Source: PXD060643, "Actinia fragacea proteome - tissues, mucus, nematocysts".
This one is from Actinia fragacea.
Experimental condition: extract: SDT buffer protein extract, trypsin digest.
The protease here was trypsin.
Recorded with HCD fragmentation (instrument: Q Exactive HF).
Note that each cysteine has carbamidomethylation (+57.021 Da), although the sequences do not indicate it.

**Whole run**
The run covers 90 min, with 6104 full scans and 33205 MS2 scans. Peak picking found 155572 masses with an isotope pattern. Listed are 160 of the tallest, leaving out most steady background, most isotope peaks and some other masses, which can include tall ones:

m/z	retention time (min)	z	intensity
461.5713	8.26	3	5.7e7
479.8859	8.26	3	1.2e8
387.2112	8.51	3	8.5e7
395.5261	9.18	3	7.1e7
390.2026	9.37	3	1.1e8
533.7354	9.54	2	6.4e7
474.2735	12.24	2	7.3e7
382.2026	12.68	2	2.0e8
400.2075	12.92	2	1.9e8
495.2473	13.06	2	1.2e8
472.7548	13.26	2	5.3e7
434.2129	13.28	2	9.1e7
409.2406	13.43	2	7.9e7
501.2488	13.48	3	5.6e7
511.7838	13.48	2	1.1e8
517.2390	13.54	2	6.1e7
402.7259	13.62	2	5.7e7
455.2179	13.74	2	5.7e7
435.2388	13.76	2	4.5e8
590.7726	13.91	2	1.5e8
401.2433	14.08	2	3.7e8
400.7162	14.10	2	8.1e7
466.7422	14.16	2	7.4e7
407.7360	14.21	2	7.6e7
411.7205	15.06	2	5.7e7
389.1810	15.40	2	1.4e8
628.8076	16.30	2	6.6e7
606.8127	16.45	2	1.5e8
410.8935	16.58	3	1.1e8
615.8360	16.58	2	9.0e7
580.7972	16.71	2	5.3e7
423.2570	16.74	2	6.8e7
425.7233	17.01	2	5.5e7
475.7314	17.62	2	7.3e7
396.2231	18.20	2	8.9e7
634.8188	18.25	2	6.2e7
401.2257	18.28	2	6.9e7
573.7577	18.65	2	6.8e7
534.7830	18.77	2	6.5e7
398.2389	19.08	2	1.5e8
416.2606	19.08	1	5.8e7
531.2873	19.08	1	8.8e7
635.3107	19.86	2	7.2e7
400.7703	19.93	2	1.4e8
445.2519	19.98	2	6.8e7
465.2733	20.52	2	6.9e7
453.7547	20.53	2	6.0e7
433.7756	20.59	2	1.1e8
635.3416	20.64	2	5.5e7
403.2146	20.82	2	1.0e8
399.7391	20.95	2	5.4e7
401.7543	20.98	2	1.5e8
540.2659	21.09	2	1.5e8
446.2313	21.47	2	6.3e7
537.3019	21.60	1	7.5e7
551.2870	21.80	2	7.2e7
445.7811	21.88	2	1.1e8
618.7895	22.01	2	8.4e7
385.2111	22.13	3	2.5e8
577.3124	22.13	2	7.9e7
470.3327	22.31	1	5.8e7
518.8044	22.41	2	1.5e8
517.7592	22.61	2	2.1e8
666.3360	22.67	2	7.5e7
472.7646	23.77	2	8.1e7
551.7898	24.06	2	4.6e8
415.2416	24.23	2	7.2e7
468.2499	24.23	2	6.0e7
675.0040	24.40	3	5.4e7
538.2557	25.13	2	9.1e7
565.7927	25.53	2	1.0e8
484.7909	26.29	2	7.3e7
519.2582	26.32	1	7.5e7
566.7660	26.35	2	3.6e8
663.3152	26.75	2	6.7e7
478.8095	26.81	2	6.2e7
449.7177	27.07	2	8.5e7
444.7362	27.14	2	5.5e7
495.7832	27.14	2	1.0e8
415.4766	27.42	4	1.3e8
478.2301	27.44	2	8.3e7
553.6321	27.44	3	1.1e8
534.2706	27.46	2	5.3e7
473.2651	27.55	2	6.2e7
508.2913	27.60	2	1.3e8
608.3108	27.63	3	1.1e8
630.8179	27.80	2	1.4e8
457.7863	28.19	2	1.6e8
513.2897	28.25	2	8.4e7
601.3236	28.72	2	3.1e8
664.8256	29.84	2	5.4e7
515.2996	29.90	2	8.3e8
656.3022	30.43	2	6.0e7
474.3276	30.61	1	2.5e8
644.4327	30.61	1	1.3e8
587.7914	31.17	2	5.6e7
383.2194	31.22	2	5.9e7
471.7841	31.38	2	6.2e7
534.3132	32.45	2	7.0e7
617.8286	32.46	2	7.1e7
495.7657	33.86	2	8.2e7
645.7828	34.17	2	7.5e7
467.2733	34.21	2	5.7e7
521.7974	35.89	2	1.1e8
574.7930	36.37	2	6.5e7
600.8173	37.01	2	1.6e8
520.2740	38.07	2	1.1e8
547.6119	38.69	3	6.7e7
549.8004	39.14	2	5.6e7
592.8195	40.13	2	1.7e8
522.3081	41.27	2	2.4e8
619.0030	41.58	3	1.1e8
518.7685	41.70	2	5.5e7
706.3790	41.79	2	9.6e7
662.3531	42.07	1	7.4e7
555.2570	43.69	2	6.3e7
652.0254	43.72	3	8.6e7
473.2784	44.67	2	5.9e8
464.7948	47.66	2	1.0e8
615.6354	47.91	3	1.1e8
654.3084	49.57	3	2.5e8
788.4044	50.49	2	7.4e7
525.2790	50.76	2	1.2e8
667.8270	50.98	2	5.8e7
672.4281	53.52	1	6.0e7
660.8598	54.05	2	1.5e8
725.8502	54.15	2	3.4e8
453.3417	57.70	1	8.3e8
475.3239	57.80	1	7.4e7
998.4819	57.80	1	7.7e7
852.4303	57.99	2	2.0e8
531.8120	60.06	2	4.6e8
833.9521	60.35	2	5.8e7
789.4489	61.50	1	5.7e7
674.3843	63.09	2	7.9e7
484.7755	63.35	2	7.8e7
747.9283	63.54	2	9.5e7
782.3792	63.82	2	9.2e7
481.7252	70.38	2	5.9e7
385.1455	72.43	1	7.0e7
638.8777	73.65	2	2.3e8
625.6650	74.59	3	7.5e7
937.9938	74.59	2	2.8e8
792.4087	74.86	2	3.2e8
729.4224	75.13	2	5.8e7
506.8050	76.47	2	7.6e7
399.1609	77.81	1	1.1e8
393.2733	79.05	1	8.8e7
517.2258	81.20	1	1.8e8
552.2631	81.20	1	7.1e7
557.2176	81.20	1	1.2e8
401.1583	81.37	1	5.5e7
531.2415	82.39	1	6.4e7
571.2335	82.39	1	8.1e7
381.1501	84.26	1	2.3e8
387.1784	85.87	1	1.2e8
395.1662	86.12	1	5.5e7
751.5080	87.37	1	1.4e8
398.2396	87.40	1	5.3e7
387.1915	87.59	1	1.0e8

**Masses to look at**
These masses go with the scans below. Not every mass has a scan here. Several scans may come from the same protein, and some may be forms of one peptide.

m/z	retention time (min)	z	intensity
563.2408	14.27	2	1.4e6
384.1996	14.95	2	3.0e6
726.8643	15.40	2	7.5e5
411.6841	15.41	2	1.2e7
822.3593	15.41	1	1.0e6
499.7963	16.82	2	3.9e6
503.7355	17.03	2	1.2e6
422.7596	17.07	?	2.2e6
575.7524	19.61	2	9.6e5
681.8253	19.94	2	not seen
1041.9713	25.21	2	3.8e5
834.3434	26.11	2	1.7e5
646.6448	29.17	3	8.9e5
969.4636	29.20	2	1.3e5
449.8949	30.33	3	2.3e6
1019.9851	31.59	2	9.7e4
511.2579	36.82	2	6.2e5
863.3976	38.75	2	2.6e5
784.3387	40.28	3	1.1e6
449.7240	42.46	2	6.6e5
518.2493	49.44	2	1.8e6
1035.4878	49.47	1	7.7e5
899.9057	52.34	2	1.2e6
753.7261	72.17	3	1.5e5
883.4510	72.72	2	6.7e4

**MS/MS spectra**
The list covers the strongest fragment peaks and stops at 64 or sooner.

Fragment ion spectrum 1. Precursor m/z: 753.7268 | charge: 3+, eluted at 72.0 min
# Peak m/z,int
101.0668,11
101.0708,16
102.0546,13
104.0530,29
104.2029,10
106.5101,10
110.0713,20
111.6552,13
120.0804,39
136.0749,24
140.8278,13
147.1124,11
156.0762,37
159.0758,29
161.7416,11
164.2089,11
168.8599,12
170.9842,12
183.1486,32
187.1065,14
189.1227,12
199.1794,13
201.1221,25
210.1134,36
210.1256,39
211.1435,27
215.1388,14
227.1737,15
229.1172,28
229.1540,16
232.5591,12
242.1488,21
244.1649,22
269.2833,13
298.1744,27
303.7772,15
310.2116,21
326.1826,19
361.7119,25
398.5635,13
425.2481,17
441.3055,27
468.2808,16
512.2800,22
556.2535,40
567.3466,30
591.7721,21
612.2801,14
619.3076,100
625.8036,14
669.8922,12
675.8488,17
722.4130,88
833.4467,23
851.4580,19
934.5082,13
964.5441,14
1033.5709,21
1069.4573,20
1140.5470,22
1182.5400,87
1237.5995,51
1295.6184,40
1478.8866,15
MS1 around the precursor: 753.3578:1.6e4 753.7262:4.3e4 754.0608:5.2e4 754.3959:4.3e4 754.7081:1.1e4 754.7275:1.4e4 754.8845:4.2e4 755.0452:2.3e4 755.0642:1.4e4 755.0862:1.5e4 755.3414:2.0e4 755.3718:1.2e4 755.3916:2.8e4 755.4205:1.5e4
Match: LPDHVSFEEGALLEPLSVAVH (confidence 0.99)
Source protein: Sorbitol dehydrogenase (LOC116290256, A0A6P8HKA1, Actinia tenebrosa)
Labelled peaks:
  102.0546 imm. E
  110.0713 imm. H
  120.0804 imm. F
  156.0762 y(1)
  183.1486 a(2)
  211.1435 b(2)
  242.1488 internal GAL
  298.1744 a(3)
  326.1826 y(3)
  361.7119 y(7)++
  425.2481 y(4)
  468.2808 internal PLSVA
  512.2800 y(5)
  556.2535 b(10)++
  567.3466 internal PLSVAV
  591.7721 b(11)++
  722.4130 y(7)
  833.4467 y(8)-H2O
  851.4580 y(8)
  964.5441 y(9)
  1182.5400 b(11)
  1295.6184 b(12)

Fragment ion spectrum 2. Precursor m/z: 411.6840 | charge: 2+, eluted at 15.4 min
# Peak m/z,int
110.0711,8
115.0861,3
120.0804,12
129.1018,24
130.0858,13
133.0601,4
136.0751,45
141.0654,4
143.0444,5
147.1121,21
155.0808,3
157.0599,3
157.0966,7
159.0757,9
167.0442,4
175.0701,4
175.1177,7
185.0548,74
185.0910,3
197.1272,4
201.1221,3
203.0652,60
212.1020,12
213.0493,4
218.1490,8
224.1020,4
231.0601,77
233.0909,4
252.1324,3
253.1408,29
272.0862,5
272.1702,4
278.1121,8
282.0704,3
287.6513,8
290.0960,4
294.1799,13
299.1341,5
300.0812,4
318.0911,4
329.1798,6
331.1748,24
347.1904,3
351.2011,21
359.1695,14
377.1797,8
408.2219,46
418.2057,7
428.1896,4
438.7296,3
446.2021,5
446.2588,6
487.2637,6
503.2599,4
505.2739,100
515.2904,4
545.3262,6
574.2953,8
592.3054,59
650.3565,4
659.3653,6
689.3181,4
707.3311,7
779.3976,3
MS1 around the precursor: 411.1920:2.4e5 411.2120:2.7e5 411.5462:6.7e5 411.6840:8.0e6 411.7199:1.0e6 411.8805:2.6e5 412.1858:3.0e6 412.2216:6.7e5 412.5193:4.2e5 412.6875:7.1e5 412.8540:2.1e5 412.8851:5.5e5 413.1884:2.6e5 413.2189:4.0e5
Match: DDSPGGFK (confidence 0.99)
Source protein: Uncharacterized protein LOC116305510 (LOC116305510, A0A6P8IZY8, Actinia tenebrosa)
Labelled peaks:
  120.0804 imm. F
  129.1018 y(1)-H2O
  130.0858 y(1)-NH3
  147.1121 y(1)
  155.0808 internal PG
  157.0966 internal SP-CO
  185.0910 internal SP
  203.0652 a(2)
  212.1020 internal PGG
  213.0493 b(2)-H2O
  231.0601 b(2)
  253.1408 y(5)++
  287.6513 y(6)-H2O++
  290.0960 a(3)
  294.1799 y(2)
  299.1341 internal SPGG
  300.0812 b(3)-H2O
  318.0911 b(3)
  351.2011 y(3)
  359.1695 internal PGGF
  408.2219 y(4)
  505.2739 y(5)
  574.2953 y(6)-H2O
  592.3054 y(6)
  689.3181 y(7)-H2O
  707.3311 y(7)

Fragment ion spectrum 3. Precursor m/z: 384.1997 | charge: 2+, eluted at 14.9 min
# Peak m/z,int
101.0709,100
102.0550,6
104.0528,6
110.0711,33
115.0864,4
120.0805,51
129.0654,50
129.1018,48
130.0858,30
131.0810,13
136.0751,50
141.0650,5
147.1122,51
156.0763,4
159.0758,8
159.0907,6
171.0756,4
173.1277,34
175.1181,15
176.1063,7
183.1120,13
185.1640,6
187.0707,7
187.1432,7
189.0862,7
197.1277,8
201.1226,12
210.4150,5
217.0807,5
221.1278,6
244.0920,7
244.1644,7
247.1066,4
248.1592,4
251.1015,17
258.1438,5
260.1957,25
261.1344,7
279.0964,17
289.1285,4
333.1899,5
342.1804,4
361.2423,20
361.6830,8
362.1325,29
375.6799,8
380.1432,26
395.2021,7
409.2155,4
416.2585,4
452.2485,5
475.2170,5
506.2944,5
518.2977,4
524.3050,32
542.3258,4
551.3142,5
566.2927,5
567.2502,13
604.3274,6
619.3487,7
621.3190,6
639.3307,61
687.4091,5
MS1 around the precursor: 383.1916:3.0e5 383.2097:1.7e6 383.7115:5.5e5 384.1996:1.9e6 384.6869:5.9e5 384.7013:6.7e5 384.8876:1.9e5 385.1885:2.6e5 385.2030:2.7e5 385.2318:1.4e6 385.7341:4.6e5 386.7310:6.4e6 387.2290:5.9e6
Match: GADYTIK (confidence 0.98)
Source protein: Sorbitol dehydrogenase (LOC116290256, A0A6P8HKA1, Actinia tenebrosa)
Labelled peaks:
  101.0709 a(2)
  129.0654 b(2)
  129.1018 y(1)-H2O
  130.0858 y(1)-NH3
  136.0751 imm. Y
  147.1122 y(1)
  159.0758 internal AD-CO
  187.0707 internal AD
  244.0920 b(3)
  251.1015 internal DY-CO
  260.1957 y(2)
  279.0964 internal DY
  361.2423 y(3)
  362.1325 internal DYT-H2O
  380.1432 internal DYT
  506.2944 y(4)-H2O
  524.3050 y(4)
  621.3190 y(5)-H2O
  639.3307 y(5)

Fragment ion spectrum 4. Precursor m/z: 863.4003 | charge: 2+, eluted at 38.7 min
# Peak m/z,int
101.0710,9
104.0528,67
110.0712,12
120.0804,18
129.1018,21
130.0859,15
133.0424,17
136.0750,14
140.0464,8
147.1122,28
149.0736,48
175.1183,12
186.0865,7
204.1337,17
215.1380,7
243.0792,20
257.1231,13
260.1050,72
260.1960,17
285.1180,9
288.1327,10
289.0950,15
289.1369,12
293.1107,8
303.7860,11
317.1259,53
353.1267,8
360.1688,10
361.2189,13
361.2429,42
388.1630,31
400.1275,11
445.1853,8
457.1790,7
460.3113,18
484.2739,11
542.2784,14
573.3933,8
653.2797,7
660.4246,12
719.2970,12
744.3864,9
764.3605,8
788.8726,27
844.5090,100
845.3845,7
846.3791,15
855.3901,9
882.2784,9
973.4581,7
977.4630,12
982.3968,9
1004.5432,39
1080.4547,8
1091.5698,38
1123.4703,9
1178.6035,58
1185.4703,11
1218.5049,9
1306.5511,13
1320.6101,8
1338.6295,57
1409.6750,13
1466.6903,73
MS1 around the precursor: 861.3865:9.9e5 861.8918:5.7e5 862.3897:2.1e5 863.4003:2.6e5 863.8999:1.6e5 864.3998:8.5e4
Match: MQGACSSCPSSLVTLK (confidence 0.99)
Source protein: NFU1 iron-sulfur cluster scaffold homolog, mitochondrial (LOC116295358, A0A6P8I2D6, Actinia tenebrosa)
Labelled peaks:
  101.0710 imm. Q
  104.0528 imm. M
  129.1018 y(1)-H2O
  130.0859 y(1)-NH3
  133.0424 imm. C(cam)
  147.1122 y(1)
  186.0865 internal QG
  215.1380 internal TL
  243.0792 b(2)-NH3
  257.1231 internal QGA
  260.1050 b(2)
  260.1960 y(2)
  289.0950 internal GAC
  317.1259 b(3)
  360.1688 a(4)
  361.2429 y(3)
  388.1630 b(4)
  460.3113 y(4)
  484.2739 internal PSSLV
  573.3933 y(5)
  660.4246 y(6)
  788.8726 y(15)-H2O++
  844.5090 y(8)
  882.2784 b(8)
  1004.5432 y(9)
  1091.5698 y(10)
  1178.6035 y(11)
  1320.6101 y(12)-H2O
  1338.6295 y(12)
  1409.6750 y(13)
  1466.6903 y(14)

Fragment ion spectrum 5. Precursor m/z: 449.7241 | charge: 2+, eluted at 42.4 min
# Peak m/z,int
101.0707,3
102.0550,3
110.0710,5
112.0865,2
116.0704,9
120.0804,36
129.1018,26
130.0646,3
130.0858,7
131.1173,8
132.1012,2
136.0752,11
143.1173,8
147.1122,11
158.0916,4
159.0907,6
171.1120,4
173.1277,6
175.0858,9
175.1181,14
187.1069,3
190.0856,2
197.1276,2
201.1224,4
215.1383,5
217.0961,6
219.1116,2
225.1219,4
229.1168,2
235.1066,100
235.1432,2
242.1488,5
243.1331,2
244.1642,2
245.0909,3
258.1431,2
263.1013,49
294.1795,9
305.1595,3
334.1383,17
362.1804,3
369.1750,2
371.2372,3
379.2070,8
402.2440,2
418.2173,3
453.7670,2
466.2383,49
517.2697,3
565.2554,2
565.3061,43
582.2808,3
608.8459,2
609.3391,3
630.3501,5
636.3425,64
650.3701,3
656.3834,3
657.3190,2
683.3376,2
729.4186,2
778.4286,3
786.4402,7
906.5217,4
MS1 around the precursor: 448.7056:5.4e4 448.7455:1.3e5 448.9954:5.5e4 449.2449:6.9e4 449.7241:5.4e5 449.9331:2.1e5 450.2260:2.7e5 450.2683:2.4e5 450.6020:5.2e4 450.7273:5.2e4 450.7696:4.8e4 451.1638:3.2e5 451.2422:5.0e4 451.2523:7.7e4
Match: DFAVSGFR (confidence 0.99)
Source protein: Probable inactive 1-aminocyclopropane-1-carboxylate synthase-like protein 2 (LOC116308956, A0A6P8JCK1, Actinia tenebrosa)
Labelled peaks:
  112.0865 imm. R-NH3
  120.0804 imm. F
  143.1173 internal AV-CO
  158.0916 y(1)-NH3
  171.1120 internal AV
  175.1181 y(1)
  187.1069 internal VS
  219.1116 internal FA
  235.1066 a(2)
  245.0909 b(2)-H2O
  258.1431 internal AVS
  263.1013 b(2)
  305.1595 y(2)-NH3
  334.1383 b(3)
  362.1804 y(3)-NH3
  379.2070 y(3)
  466.2383 y(4)
  565.3061 y(5)
  636.3425 y(6)

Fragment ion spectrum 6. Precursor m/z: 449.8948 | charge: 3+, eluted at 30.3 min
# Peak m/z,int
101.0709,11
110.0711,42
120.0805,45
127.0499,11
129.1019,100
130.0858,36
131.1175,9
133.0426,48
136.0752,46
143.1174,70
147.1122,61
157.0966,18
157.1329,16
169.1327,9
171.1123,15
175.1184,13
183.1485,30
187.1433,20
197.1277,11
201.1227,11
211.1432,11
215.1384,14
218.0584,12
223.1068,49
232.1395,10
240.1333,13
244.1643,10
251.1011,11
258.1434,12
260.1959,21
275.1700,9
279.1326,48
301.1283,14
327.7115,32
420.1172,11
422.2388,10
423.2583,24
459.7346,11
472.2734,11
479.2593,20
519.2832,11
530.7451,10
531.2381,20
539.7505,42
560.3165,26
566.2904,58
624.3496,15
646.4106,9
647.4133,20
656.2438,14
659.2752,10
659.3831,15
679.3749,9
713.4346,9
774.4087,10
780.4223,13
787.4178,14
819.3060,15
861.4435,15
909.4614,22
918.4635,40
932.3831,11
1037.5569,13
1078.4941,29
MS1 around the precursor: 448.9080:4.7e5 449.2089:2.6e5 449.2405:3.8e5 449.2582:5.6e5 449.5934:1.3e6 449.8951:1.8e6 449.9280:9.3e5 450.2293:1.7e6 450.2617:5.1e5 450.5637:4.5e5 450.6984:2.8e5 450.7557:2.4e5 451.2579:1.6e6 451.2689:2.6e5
Match: VGICGSDVHYLK (confidence 0.99)
Source protein: Sorbitol dehydrogenase (LOC116290256, A0A6P8HKA1, Actinia tenebrosa)
Labelled peaks:
  110.0711 imm. H
  129.1019 a(2)
  130.0858 y(1)-NH3
  133.0426 imm. C(cam)
  136.0752 imm. Y
  147.1122 y(1)
  157.0966 b(2)
  260.1959 y(2)
  420.1172 internal CGSD
  423.2583 y(3)
  459.7346 y(8)++
  530.7451 y(9)-H2O++
  531.2381 y(9)-NH3++
  539.7505 y(9)++
  560.3165 y(4)
  659.3831 y(5)
  774.4087 y(6)
  861.4435 y(7)
  918.4635 y(8)
  1078.4941 y(9)

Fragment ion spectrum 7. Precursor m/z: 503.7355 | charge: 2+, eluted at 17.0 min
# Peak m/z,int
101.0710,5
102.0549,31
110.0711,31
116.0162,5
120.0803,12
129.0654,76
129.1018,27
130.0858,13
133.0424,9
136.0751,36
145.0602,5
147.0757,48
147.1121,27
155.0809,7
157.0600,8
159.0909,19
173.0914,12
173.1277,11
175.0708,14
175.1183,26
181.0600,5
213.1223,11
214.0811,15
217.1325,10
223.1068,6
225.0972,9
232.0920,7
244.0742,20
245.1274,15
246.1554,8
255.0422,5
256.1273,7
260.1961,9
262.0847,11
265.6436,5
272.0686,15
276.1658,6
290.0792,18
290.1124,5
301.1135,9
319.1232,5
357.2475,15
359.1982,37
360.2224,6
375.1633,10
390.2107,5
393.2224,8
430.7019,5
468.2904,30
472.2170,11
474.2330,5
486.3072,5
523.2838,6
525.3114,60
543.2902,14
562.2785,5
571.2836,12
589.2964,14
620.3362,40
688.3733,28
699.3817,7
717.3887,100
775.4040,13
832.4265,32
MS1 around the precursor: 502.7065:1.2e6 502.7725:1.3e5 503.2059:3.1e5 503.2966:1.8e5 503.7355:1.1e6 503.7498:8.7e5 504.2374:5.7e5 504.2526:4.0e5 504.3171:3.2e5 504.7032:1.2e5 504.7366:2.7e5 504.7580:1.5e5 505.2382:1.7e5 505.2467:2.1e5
Match: ECPPYNVK (confidence 0.99)
Source protein: Uncharacterized protein LOC116305510 (LOC116305510, A0A6P8IZY8, Actinia tenebrosa)
Labelled peaks:
  102.0549 a(1)
  129.1018 y(1)-H2O
  130.0858 y(1)-NH3
  133.0424 imm. C(cam)
  136.0751 imm. Y
  147.1121 y(1)
  262.0847 a(2)
  272.0686 b(2)-H2O
  290.0792 b(2)
  359.1982 y(6)++
  360.2224 y(3)
  375.1633 internal PYN
  430.7019 y(7)-NH3++
  472.2170 internal PPYN
  474.2330 internal PYNV
  523.2838 y(4)
  571.2836 internal PPYNV
  620.3362 y(5)
  717.3887 y(6)

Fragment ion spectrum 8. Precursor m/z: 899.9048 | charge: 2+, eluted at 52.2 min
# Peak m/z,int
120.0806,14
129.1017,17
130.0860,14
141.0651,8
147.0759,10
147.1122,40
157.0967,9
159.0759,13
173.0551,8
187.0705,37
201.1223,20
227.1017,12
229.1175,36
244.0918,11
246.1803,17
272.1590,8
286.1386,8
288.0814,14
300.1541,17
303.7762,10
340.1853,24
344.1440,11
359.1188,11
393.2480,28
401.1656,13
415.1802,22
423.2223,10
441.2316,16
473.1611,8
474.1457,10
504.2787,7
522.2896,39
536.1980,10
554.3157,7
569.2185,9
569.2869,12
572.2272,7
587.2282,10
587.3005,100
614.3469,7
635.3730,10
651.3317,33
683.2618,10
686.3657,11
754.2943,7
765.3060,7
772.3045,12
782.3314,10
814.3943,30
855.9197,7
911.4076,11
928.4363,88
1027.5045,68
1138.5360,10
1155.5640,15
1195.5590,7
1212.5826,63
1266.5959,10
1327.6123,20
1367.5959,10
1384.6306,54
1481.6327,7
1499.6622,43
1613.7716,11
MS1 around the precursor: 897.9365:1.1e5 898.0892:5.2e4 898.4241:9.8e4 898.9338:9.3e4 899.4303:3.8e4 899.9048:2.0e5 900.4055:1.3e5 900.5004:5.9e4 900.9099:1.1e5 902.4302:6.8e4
Match: ADIDGDGQVNYEEFVK (confidence 0.99)
Source protein: Calmodulin-like protein 12 (LOC116309061, A0A6P8J6M5, Actinia tenebrosa)
Labelled peaks:
  120.0806 imm. F
  129.1017 y(1)-H2O
  130.0860 y(1)-NH3
  147.1122 y(1)
  159.0759 a(2)
  173.0551 internal DG
  187.0705 b(2)
  201.1223 internal DI-CO
  229.1175 internal DI
  246.1803 y(2)
  272.1590 a(3)
  286.1386 internal IDG
  288.0814 internal DGD
  300.1541 b(3)
  344.1440 internal DID
  393.2480 y(3)
  401.1656 internal DIDG
  415.1802 b(4)
  504.2787 y(4)-H2O
  522.2896 y(4)
  536.1980 internal NYEE
  569.2185 b(6)-H2O
  587.2282 b(6)
  651.3317 y(5)
  754.2943 b(8)-H2O
  772.3045 b(8)
  814.3943 y(6)
  911.4076 y(7)-NH3
  928.4363 y(7)
  1027.5045 y(8)
  1138.5360 y(9)-NH3
  1155.5640 y(9)
  1195.5590 y(10)-NH3
  1212.5826 y(10)
  1327.6123 y(11)
  1367.5959 y(12)-NH3
  1384.6306 y(12)
  1499.6622 y(13)

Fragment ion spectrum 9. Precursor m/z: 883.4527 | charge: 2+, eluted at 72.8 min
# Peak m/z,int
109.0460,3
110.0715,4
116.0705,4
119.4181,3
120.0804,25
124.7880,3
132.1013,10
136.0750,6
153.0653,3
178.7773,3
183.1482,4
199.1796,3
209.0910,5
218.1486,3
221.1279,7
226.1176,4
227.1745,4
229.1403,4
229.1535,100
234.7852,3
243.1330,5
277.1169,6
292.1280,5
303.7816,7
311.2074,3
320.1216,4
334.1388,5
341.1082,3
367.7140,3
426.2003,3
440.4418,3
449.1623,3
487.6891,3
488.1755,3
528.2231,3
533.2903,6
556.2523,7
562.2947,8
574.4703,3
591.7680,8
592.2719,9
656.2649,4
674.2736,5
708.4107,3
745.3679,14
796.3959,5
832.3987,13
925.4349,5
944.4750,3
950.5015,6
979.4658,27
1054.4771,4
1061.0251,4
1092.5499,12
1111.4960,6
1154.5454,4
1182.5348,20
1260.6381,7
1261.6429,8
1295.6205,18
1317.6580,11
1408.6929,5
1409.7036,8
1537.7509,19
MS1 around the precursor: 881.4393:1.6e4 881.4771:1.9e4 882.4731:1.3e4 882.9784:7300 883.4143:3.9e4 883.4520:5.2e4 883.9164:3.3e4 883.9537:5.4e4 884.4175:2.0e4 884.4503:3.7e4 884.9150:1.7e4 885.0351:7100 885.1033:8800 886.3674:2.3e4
Relative to scan 1, this peptide measures about 493.27 Da lighter. Recurring here: that scan's b(10)++, b(11), b(11)++ and b(12).
Match: LPDHVSFEEGALLEPL (confidence 0.99)
Source protein: Sorbitol dehydrogenase (LOC116290256, A0A6P8HKA1, Actinia tenebrosa)
Labelled peaks:
  110.0715 imm. H
  120.0804 imm. F
  132.1013 y(1)
  183.1482 a(2)
  199.1796 internal LL-CO
  227.1745 internal LL
  229.1535 y(2)
  243.1330 internal LE
  277.1169 internal FE
  556.2523 b(10)++
  562.2947 b(5)
  591.7680 b(11)++
  592.2719 b(11)++ M+1
  796.3959 b(7)
  925.4349 b(8)
  1054.4771 b(9)
  1111.4960 b(10)
  1154.5454 a(11)
  1182.5348 b(11)
  1295.6205 b(12)
  1408.6929 b(13)
  1409.7036 b(13) M+1
  1537.7509 b(14)

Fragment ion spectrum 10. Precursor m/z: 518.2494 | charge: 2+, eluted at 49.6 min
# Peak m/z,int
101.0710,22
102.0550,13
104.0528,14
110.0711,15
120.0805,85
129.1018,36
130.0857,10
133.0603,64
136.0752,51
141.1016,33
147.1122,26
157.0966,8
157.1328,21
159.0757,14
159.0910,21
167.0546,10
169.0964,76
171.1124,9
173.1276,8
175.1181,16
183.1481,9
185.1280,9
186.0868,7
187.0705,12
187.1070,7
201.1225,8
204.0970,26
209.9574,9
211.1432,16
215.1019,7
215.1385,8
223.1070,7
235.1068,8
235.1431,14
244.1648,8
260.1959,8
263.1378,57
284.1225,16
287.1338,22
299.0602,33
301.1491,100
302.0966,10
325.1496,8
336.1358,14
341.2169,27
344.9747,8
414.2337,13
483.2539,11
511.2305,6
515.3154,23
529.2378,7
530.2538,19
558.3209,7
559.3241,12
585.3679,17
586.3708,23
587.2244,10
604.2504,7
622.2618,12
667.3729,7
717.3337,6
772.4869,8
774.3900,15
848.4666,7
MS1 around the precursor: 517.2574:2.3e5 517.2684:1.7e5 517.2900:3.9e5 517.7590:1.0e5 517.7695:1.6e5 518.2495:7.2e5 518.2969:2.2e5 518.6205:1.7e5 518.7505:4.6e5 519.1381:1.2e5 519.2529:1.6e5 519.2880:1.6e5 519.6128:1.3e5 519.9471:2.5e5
Match: TGQFGMIPAN (confidence 0.99)
Source protein: LIM and SH3 domain protein Lasp-like (LOC116300074, A0A6P8IDY0, Actinia tenebrosa)
Labelled peaks:
  101.0710 imm. Q
  104.0528 imm. M
  120.0805 imm. F
  133.0603 y(1)
  159.0757 b(2)
  186.0868 y(2)-H2O
  187.0705 y(2)-NH3
  204.0970 y(2)
  284.1225 y(3)-NH3
  287.1338 b(3)
  301.1491 y(3)
  336.1358 internal FGM
  414.2337 y(4)
  604.2504 b(6)-H2O
  622.2618 b(6)
  717.3337 b(7)-H2O

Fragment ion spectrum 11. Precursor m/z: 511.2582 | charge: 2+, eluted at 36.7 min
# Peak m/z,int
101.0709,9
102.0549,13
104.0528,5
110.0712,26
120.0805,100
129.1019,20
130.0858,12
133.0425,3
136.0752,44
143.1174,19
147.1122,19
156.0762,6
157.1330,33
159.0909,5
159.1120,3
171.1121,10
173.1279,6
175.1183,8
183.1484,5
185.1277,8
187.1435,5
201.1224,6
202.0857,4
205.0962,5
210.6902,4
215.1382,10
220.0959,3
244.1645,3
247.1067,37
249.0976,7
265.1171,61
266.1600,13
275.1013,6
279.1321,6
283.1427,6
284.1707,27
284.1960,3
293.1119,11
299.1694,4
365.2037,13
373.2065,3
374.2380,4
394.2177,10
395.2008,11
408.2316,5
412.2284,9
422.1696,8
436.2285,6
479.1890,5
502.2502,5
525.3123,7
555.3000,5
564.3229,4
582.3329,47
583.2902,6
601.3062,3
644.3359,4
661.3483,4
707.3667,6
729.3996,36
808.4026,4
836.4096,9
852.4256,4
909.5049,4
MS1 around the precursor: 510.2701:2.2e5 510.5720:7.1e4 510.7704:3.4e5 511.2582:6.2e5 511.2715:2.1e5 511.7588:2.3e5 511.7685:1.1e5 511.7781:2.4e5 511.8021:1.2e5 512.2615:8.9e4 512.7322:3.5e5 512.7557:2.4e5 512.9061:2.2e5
Match: EYFGIQHK (confidence 0.99)
Source protein: Uncharacterized protein LOC116305510 (LOC116305510, A0A6P8IZY8, Actinia tenebrosa)
Labelled peaks:
  101.0709 imm. Q
  102.0549 a(1)
  110.0712 imm. H
  120.0805 imm. F
  129.1019 y(1)-H2O
  130.0858 y(1)-NH3
  136.0752 imm. Y
  143.1174 internal GI-CO
  147.1122 y(1)
  171.1121 internal GI
  205.0962 internal FG
  265.1171 a(2)
  266.1600 y(2)-H2O
  275.1013 b(2)-H2O
  284.1707 y(2)
  293.1119 b(2)
  299.1694 internal GIQ
  365.2037 y(6)++
  394.2177 y(3)-H2O
  395.2008 y(3)-NH3
  412.2284 y(3)
  422.1696 b(3)-H2O
  436.2285 internal GIQH
  479.1890 b(4)-H2O
  502.2502 parent-H2O++
  525.3123 y(4)
  582.3329 y(5)
  729.3996 y(6)

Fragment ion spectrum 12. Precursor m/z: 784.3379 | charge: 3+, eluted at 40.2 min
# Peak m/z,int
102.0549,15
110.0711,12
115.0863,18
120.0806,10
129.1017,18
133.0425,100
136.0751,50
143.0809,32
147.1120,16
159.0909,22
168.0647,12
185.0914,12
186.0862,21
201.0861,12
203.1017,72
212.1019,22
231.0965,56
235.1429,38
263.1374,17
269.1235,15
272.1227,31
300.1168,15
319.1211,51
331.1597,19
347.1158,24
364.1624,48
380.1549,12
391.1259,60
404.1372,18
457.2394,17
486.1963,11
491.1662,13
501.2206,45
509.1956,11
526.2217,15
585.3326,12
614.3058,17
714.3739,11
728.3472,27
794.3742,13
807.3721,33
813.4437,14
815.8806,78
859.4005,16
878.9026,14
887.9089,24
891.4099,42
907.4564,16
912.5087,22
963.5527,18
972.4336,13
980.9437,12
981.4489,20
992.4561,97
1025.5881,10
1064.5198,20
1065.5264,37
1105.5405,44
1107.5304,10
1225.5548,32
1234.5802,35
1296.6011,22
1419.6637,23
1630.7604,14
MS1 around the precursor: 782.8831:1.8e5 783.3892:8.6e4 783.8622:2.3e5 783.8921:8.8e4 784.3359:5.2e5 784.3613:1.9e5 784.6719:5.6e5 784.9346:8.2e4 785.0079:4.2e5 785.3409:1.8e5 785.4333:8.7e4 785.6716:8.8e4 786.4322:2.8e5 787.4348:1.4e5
Match: TECWGSPNGQEITYNLHGCK (confidence 0.90)
Source protein: Uncharacterized protein LOC116305510 (LOC116305510, A0A6P8IZY8, Actinia tenebrosa)
Labelled peaks:
  102.0549 imm. E
  110.0711 imm. H
  129.1017 y(1)-H2O
  133.0425 imm. C(cam)
  136.0751 imm. Y
  147.1120 y(1)
  159.0909 imm. W
  185.0914 internal SP
  186.0862 internal GQ
  203.1017 a(2)
  212.1019 internal PN
  231.0965 b(2)
  269.1235 internal PNG
  319.1211 internal CW-CO
  347.1158 internal CW
  364.1624 y(3)
  391.1259 b(3)
  404.1372 internal CWG
  491.1662 internal CWGS
  501.2206 y(4)
  526.2217 internal PNGQE
  614.3058 y(5)
  728.3472 y(6)
  807.3721 y(14)-NH3++
  815.8806 y(14)++
  859.4005 y(15)++
  878.9026 y(16)-H2O++
  887.9089 y(16)++
  891.4099 y(7)
  972.4336 y(17)-NH3++
  980.9437 y(17)++
  981.4489 y(17)++ M+1
  992.4561 y(8)
  1105.5405 y(9)
  1234.5802 y(10)
  1419.6637 y(12)
  1630.7604 y(14)

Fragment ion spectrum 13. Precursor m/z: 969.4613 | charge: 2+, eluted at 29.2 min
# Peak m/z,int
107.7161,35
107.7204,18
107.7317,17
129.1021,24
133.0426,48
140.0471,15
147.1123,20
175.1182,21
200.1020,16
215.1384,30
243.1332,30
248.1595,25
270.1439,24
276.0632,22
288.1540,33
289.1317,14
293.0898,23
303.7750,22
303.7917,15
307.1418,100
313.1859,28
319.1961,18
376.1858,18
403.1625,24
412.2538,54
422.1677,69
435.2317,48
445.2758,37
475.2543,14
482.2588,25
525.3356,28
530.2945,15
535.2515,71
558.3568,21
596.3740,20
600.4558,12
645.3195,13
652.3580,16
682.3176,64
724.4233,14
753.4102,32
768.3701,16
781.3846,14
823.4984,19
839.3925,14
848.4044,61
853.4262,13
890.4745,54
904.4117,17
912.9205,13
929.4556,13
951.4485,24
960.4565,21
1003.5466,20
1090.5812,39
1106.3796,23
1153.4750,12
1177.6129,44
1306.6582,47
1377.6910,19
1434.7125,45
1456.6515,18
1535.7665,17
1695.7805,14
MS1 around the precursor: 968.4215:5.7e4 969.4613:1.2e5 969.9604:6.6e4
Match: IECTGAESSIHTGIYATK (confidence 0.99)
Source protein: Sorbitol dehydrogenase (LOC116290256, A0A6P8HKA1, Actinia tenebrosa)
Labelled peaks:
  129.1021 y(1)-H2O
  133.0426 imm. C(cam)
  147.1123 y(1)
  215.1384 a(2)
  243.1332 b(2)
  248.1595 y(2)
  270.1439 internal SSI-H2O
  288.1540 internal SSI
  319.1961 y(3)
  403.1625 b(3)
  482.2588 y(4)
  645.3195 y(12)-NH3++
  652.3580 y(6)
  753.4102 y(7)
  839.3925 y(16)-H2O++
  848.4044 y(16)++
  890.4745 y(8)
  904.4117 y(17)-NH3++
  912.9205 y(17)++
  960.4565 parent-H2O++
  1003.5466 y(9)
  1090.5812 y(10)
  1177.6129 y(11)
  1306.6582 y(12)
  1377.6910 y(13)
  1434.7125 y(14)
  1456.6515 b(14)
  1535.7665 y(15)
  1695.7805 y(16)

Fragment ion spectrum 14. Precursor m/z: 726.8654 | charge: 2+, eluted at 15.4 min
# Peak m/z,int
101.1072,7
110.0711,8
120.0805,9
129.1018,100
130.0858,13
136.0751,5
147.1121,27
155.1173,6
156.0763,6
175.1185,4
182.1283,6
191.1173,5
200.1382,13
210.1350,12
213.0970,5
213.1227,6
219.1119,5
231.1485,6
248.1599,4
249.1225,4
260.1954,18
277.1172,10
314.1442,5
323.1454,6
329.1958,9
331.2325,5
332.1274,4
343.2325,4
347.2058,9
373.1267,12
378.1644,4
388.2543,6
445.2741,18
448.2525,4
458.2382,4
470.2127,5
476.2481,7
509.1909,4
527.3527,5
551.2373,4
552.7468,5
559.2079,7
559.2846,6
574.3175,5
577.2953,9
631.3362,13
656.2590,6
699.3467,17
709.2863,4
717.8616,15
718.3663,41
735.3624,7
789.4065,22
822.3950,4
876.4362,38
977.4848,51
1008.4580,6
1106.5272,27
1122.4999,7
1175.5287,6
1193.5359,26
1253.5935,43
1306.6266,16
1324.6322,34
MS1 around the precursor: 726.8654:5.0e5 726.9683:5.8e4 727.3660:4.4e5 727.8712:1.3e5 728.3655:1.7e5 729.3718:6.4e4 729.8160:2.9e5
Match: KAFETSASGEGGAIK (confidence 0.99)
Source protein: Sorbitol dehydrogenase (LOC116290256, A0A6P8HKA1, Actinia tenebrosa)
Labelled peaks:
  101.1072 a(1)
  120.0805 imm. F
  129.1018 y(1)-H2O
  130.0858 y(1)-NH3
  147.1121 y(1)
  182.1283 b(2)-H2O
  191.1173 internal AF-CO
  200.1382 b(2)
  219.1119 internal AF
  249.1225 internal FE-CO
  260.1954 y(2)
  277.1172 internal FE
  329.1958 b(3)-H2O
  331.2325 y(3)
  347.2058 b(3)
  378.1644 internal FET
  388.2543 y(4)
  445.2741 y(5)
  448.2525 a(4)
  458.2382 b(4)-H2O
  476.2481 b(4)
  552.7468 b(12)-H2O++
  559.2846 b(5)-H2O
  574.3175 y(6)
  577.2953 b(5)
  631.3362 y(7)
  717.8616 parent-H2O++
  718.3663 y(8)
  735.3624 b(7)
  789.4065 y(9)
  822.3950 b(8)
  876.4362 y(10)
  977.4848 y(11)
  1008.4580 b(10)
  1106.5272 y(12)
  1122.4999 b(12)
  1175.5287 b(13)-H2O
  1193.5359 b(13)
  1253.5935 y(13)
  1306.6266 b(14)
  1324.6322 y(14)

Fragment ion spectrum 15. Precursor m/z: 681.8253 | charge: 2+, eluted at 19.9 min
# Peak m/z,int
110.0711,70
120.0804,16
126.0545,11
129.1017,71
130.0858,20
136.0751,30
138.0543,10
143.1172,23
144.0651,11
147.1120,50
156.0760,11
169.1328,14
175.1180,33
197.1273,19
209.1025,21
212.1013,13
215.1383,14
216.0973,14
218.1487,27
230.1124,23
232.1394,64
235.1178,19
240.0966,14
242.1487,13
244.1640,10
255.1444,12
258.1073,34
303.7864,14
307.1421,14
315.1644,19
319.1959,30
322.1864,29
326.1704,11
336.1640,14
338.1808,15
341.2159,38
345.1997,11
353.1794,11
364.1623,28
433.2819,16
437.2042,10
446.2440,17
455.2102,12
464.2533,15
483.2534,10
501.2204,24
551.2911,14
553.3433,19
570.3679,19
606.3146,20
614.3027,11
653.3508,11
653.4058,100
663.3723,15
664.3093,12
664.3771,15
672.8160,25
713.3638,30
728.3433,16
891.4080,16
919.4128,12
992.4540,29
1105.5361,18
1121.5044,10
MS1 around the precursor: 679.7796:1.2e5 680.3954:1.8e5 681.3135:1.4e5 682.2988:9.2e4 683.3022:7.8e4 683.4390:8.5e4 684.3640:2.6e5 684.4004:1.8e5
Relative to scan 12, the neutral mass is about 988.36 Da lighter. Recurring here: that scan's y(1), y(3), y(4), y(5), y(6), y(7), y(8) and y(9).
Match: QEITYNLHGCK (confidence 0.99)
Source protein: Uncharacterized protein LOC116305510 (LOC116305510, A0A6P8IZY8, Actinia tenebrosa)
Labelled peaks:
  110.0711 imm. H
  129.1017 y(1)-H2O
  130.0858 y(1)-NH3
  136.0751 imm. Y
  147.1120 y(1)
  230.1124 a(2)
  240.0966 b(2)-H2O
  258.1073 b(2)
  307.1421 y(2)
  353.1794 b(3)-H2O
  364.1623 y(3)
  455.2102 b(4)-NH3
  501.2204 y(4)
  614.3027 y(5)
  672.8160 parent-H2O++
  728.3433 y(6)
  891.4080 y(7)
  992.4540 y(8)
  1105.5361 y(9)

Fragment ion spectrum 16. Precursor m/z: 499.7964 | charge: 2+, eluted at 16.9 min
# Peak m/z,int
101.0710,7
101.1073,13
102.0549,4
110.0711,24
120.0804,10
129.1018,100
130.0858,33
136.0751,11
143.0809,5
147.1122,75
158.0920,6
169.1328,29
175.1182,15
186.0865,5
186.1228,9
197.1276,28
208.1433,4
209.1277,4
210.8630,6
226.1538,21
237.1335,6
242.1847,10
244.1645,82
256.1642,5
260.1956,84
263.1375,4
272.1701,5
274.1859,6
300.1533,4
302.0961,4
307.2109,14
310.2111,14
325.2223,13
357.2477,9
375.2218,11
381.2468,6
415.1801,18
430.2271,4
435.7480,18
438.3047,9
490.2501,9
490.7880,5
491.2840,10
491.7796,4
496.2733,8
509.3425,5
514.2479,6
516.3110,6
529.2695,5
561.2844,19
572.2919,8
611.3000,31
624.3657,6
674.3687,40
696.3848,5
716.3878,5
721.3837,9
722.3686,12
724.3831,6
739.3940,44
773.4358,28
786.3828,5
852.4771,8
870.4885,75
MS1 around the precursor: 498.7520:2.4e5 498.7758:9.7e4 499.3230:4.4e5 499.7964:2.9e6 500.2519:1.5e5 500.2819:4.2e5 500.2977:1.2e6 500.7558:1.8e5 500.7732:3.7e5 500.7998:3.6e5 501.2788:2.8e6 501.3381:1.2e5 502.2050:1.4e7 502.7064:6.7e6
Match: unknown

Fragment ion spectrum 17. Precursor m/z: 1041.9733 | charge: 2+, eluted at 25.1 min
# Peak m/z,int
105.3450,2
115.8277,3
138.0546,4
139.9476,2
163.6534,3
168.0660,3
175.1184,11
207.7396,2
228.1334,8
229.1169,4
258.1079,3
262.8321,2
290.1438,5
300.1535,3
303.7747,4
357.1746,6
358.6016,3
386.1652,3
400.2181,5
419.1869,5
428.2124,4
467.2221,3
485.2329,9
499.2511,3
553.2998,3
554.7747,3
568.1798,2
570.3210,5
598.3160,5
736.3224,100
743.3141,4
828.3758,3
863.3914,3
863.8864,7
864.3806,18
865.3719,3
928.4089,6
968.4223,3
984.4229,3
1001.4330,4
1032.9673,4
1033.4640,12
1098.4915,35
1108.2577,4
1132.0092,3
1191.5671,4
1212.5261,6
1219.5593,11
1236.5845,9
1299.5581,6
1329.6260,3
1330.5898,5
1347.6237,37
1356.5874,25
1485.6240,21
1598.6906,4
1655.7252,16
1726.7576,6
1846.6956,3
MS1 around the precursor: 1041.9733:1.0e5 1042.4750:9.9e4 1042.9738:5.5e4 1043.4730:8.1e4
Match: unidentified

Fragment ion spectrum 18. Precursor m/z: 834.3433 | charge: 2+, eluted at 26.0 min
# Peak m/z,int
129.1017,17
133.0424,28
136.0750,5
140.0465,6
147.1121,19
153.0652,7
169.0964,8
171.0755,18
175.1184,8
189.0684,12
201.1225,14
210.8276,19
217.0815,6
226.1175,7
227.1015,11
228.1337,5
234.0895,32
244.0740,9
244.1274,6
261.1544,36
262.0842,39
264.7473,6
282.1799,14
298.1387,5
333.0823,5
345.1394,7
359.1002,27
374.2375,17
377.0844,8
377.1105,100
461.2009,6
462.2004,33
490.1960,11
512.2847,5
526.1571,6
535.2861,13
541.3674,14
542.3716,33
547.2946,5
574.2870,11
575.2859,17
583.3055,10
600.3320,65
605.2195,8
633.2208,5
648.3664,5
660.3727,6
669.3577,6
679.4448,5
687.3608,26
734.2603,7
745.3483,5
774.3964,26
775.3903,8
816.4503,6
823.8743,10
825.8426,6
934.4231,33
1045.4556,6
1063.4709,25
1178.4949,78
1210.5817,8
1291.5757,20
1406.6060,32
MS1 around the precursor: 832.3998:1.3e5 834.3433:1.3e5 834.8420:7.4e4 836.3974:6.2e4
Match: CTDIDECSSPELNK (confidence 0.99)
Source protein: Uncharacterized protein LOC116295652 (LOC116295652, A0A6P8I3K2, Actinia tenebrosa)
Labelled peaks:
  129.1017 y(1)-H2O
  133.0424 a(1)
  147.1121 y(1)
  217.0815 internal TD
  227.1015 internal PE
  228.1337 internal LN
  234.0895 a(2)
  244.0740 b(2)-H2O
  244.1274 y(2)-NH3
  261.1544 y(2)
  262.0842 b(2)
  359.1002 b(3)-H2O
  374.2375 y(3)
  377.1105 b(3)
  462.2004 a(4)
  490.1960 b(4)
  583.3055 y(5)-NH3
  600.3320 y(5)
  605.2195 b(5)
  669.3577 y(6)-H2O
  687.3608 y(6)
  734.2603 b(6)
  774.3964 y(7)
  934.4231 y(8)
  1045.4556 y(9)-H2O
  1063.4709 y(9)
  1178.4949 y(10)
  1291.5757 y(11)
  1406.6060 y(12)

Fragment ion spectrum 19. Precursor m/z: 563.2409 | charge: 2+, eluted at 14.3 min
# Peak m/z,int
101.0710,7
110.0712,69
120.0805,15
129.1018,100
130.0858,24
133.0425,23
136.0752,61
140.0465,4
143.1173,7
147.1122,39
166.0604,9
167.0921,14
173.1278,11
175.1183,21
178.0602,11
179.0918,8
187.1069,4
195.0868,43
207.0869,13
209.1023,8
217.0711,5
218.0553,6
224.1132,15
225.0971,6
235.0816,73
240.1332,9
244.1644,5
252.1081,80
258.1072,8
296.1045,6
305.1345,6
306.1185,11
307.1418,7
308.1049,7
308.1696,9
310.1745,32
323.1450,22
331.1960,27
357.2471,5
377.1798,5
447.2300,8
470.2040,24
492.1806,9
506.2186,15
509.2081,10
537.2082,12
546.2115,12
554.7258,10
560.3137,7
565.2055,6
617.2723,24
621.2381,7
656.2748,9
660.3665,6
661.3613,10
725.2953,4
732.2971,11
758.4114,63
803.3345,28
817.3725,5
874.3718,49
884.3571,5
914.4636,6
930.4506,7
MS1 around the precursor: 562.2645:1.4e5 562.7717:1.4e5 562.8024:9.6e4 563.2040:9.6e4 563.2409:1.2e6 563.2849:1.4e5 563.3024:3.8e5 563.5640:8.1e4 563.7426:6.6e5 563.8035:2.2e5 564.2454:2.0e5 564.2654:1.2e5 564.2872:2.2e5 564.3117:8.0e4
Match: NHAADFCYK (confidence 0.99)
Source protein: Sorbitol dehydrogenase (LOC116290256, A0A6P8HKA1, Actinia tenebrosa)
Labelled peaks:
  110.0712 imm. H
  120.0805 imm. F
  129.1018 y(1)-H2O
  130.0858 y(1)-NH3
  133.0425 imm. C(cam)
  136.0752 imm. Y
  147.1122 y(1)
  209.1023 internal HA
  224.1132 a(2)
  235.0816 b(2)-NH3
  252.1081 b(2)
  258.1072 internal AAD
  305.1345 b(3)-H2O
  306.1185 b(3)-NH3
  308.1049 internal FC
  310.1745 y(2)
  323.1450 b(3)
  470.2040 y(3)
  492.1806 b(5)-NH3
  506.2186 y(8)++
  509.2081 b(5)
  554.7258 parent-NH3++
  617.2723 y(4)
  656.2748 b(6)
  732.2971 y(5)
  803.3345 y(6)
  874.3718 y(7)

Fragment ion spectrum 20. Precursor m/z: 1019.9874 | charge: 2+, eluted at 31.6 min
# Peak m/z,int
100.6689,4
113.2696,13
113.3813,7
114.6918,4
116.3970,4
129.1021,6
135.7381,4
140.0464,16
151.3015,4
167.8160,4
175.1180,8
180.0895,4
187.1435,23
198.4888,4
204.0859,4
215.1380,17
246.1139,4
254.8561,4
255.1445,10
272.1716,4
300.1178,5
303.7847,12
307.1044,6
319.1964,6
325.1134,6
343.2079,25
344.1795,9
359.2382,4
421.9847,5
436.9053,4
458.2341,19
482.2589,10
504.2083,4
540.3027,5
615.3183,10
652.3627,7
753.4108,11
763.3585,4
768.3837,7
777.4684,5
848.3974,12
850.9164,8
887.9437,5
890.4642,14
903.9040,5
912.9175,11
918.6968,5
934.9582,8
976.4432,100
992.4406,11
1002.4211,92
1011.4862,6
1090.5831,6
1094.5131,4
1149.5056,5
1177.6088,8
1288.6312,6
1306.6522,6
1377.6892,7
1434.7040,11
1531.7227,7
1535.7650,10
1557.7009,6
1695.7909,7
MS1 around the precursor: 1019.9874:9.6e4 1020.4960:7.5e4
Relative to scan 13, the neutral mass is about 101.05 Da heavier. Recurring here: scan 13's y(11), y(12), y(13), y(14), y(15), y(16), y(16)++ and y(17)++. Moved by the same mass: scan 13's b(2) to 344.1795 (b(3) here), b(3) to 504.2083 (b(4) here), b(14) to 1557.7009 (b(15) here).
Match: TIECTGAESSIHTGIYATK (confidence 0.99)
Source protein: Sorbitol dehydrogenase (LOC116290256, A0A6P8HKA1, Actinia tenebrosa)
Labelled peaks:
  129.1021 y(1)-H2O
  187.1435 a(2)
  215.1380 b(2)
  319.1964 y(3)
  344.1795 b(3)
  482.2589 y(4)
  504.2083 b(4)
  652.3627 y(6)
  753.4108 y(7)
  768.3837 y(15)++
  848.3974 y(16)++
  890.4642 y(8)
  903.9040 y(17)-H2O++
  912.9175 y(17)++
  1090.5831 y(10)
  1149.5056 b(11)
  1177.6088 y(11)
  1288.6312 y(12)-H2O
  1306.6522 y(12)
  1377.6892 y(13)
  1434.7040 y(14)
  1535.7650 y(15)
  1557.7009 b(15)
  1695.7909 y(16)

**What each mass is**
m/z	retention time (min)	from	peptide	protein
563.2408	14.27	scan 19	NHAADFCYK	Sorbitol dehydrogenase (A0A6P8HKA1)
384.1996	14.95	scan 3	GADYTIK	Sorbitol dehydrogenase (A0A6P8HKA1)
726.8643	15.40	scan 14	KAFETSASGEGGAIK	Sorbitol dehydrogenase (A0A6P8HKA1)
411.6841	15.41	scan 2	DDSPGGFK	Uncharacterized protein LOC116305510 (A0A6P8IZY8)
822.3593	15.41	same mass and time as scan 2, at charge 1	DDSPGGFK	Uncharacterized protein LOC116305510 (A0A6P8IZY8)
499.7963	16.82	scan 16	unassigned	-
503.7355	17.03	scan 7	ECPPYNVK	Uncharacterized protein LOC116305510 (A0A6P8IZY8)
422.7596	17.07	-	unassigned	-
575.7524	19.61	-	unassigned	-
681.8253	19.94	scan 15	QEITYNLHGCK	Uncharacterized protein LOC116305510 (A0A6P8IZY8)
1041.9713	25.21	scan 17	unassigned	-
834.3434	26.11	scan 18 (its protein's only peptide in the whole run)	CTDIDECSSPELNK	Uncharacterized protein LOC116295652 (A0A6P8I3K2) (rests on one peptide)
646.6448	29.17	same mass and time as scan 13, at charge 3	IECTGAESSIHTGIYATK	Sorbitol dehydrogenase (A0A6P8HKA1)
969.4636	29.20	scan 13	IECTGAESSIHTGIYATK	Sorbitol dehydrogenase (A0A6P8HKA1)
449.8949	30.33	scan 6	VGICGSDVHYLK	Sorbitol dehydrogenase (A0A6P8HKA1)
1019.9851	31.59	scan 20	TIECTGAESSIHTGIYATK	Sorbitol dehydrogenase (A0A6P8HKA1)
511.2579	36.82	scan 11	EYFGIQHK	Uncharacterized protein LOC116305510 (A0A6P8IZY8)
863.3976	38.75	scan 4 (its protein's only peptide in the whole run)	MQGACSSCPSSLVTLK	NFU1 iron-sulfur cluster scaffold homolog, mitochondrial (A0A6P8I2D6) (rests on one peptide)
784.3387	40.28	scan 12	TECWGSPNGQEITYNLHGCK	Uncharacterized protein LOC116305510 (A0A6P8IZY8)
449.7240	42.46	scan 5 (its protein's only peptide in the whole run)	DFAVSGFR	Probable inactive 1-aminocyclopropane-1-carboxylate synthase-like protein 2 (A0A6P8JCK1) (rests on one peptide)
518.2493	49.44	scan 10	TGQFGMIPAN	LIM and SH3 domain protein Lasp-like (A0A6P8IDY0)
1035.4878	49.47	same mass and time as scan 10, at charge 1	TGQFGMIPAN	LIM and SH3 domain protein Lasp-like (A0A6P8IDY0)
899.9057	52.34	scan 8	ADIDGDGQVNYEEFVK	Calmodulin-like protein 12 (A0A6P8J6M5)
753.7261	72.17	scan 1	LPDHVSFEEGALLEPLSVAVH	Sorbitol dehydrogenase (A0A6P8HKA1)
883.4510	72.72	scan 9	LPDHVSFEEGALLEPL	Sorbitol dehydrogenase (A0A6P8HKA1)

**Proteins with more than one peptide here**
- Scans 1, 3, 6, 9, 13, 14, 19 and 20: 8 peptides of Sorbitol dehydrogenase (LOC116290256, A0A6P8HKA1, Actinia tenebrosa). These scans cover residues 39-50, 131-160, 214-220, 244-262 and 330-344 of its 351 residues.
- Scans 2, 7, 11, 12 and 15: 5 peptides of Uncharacterized protein LOC116305510 (LOC116305510, A0A6P8IZY8, Actinia tenebrosa). These scans cover residues 171-178, 194-221 and 268-275 of its 285 residues.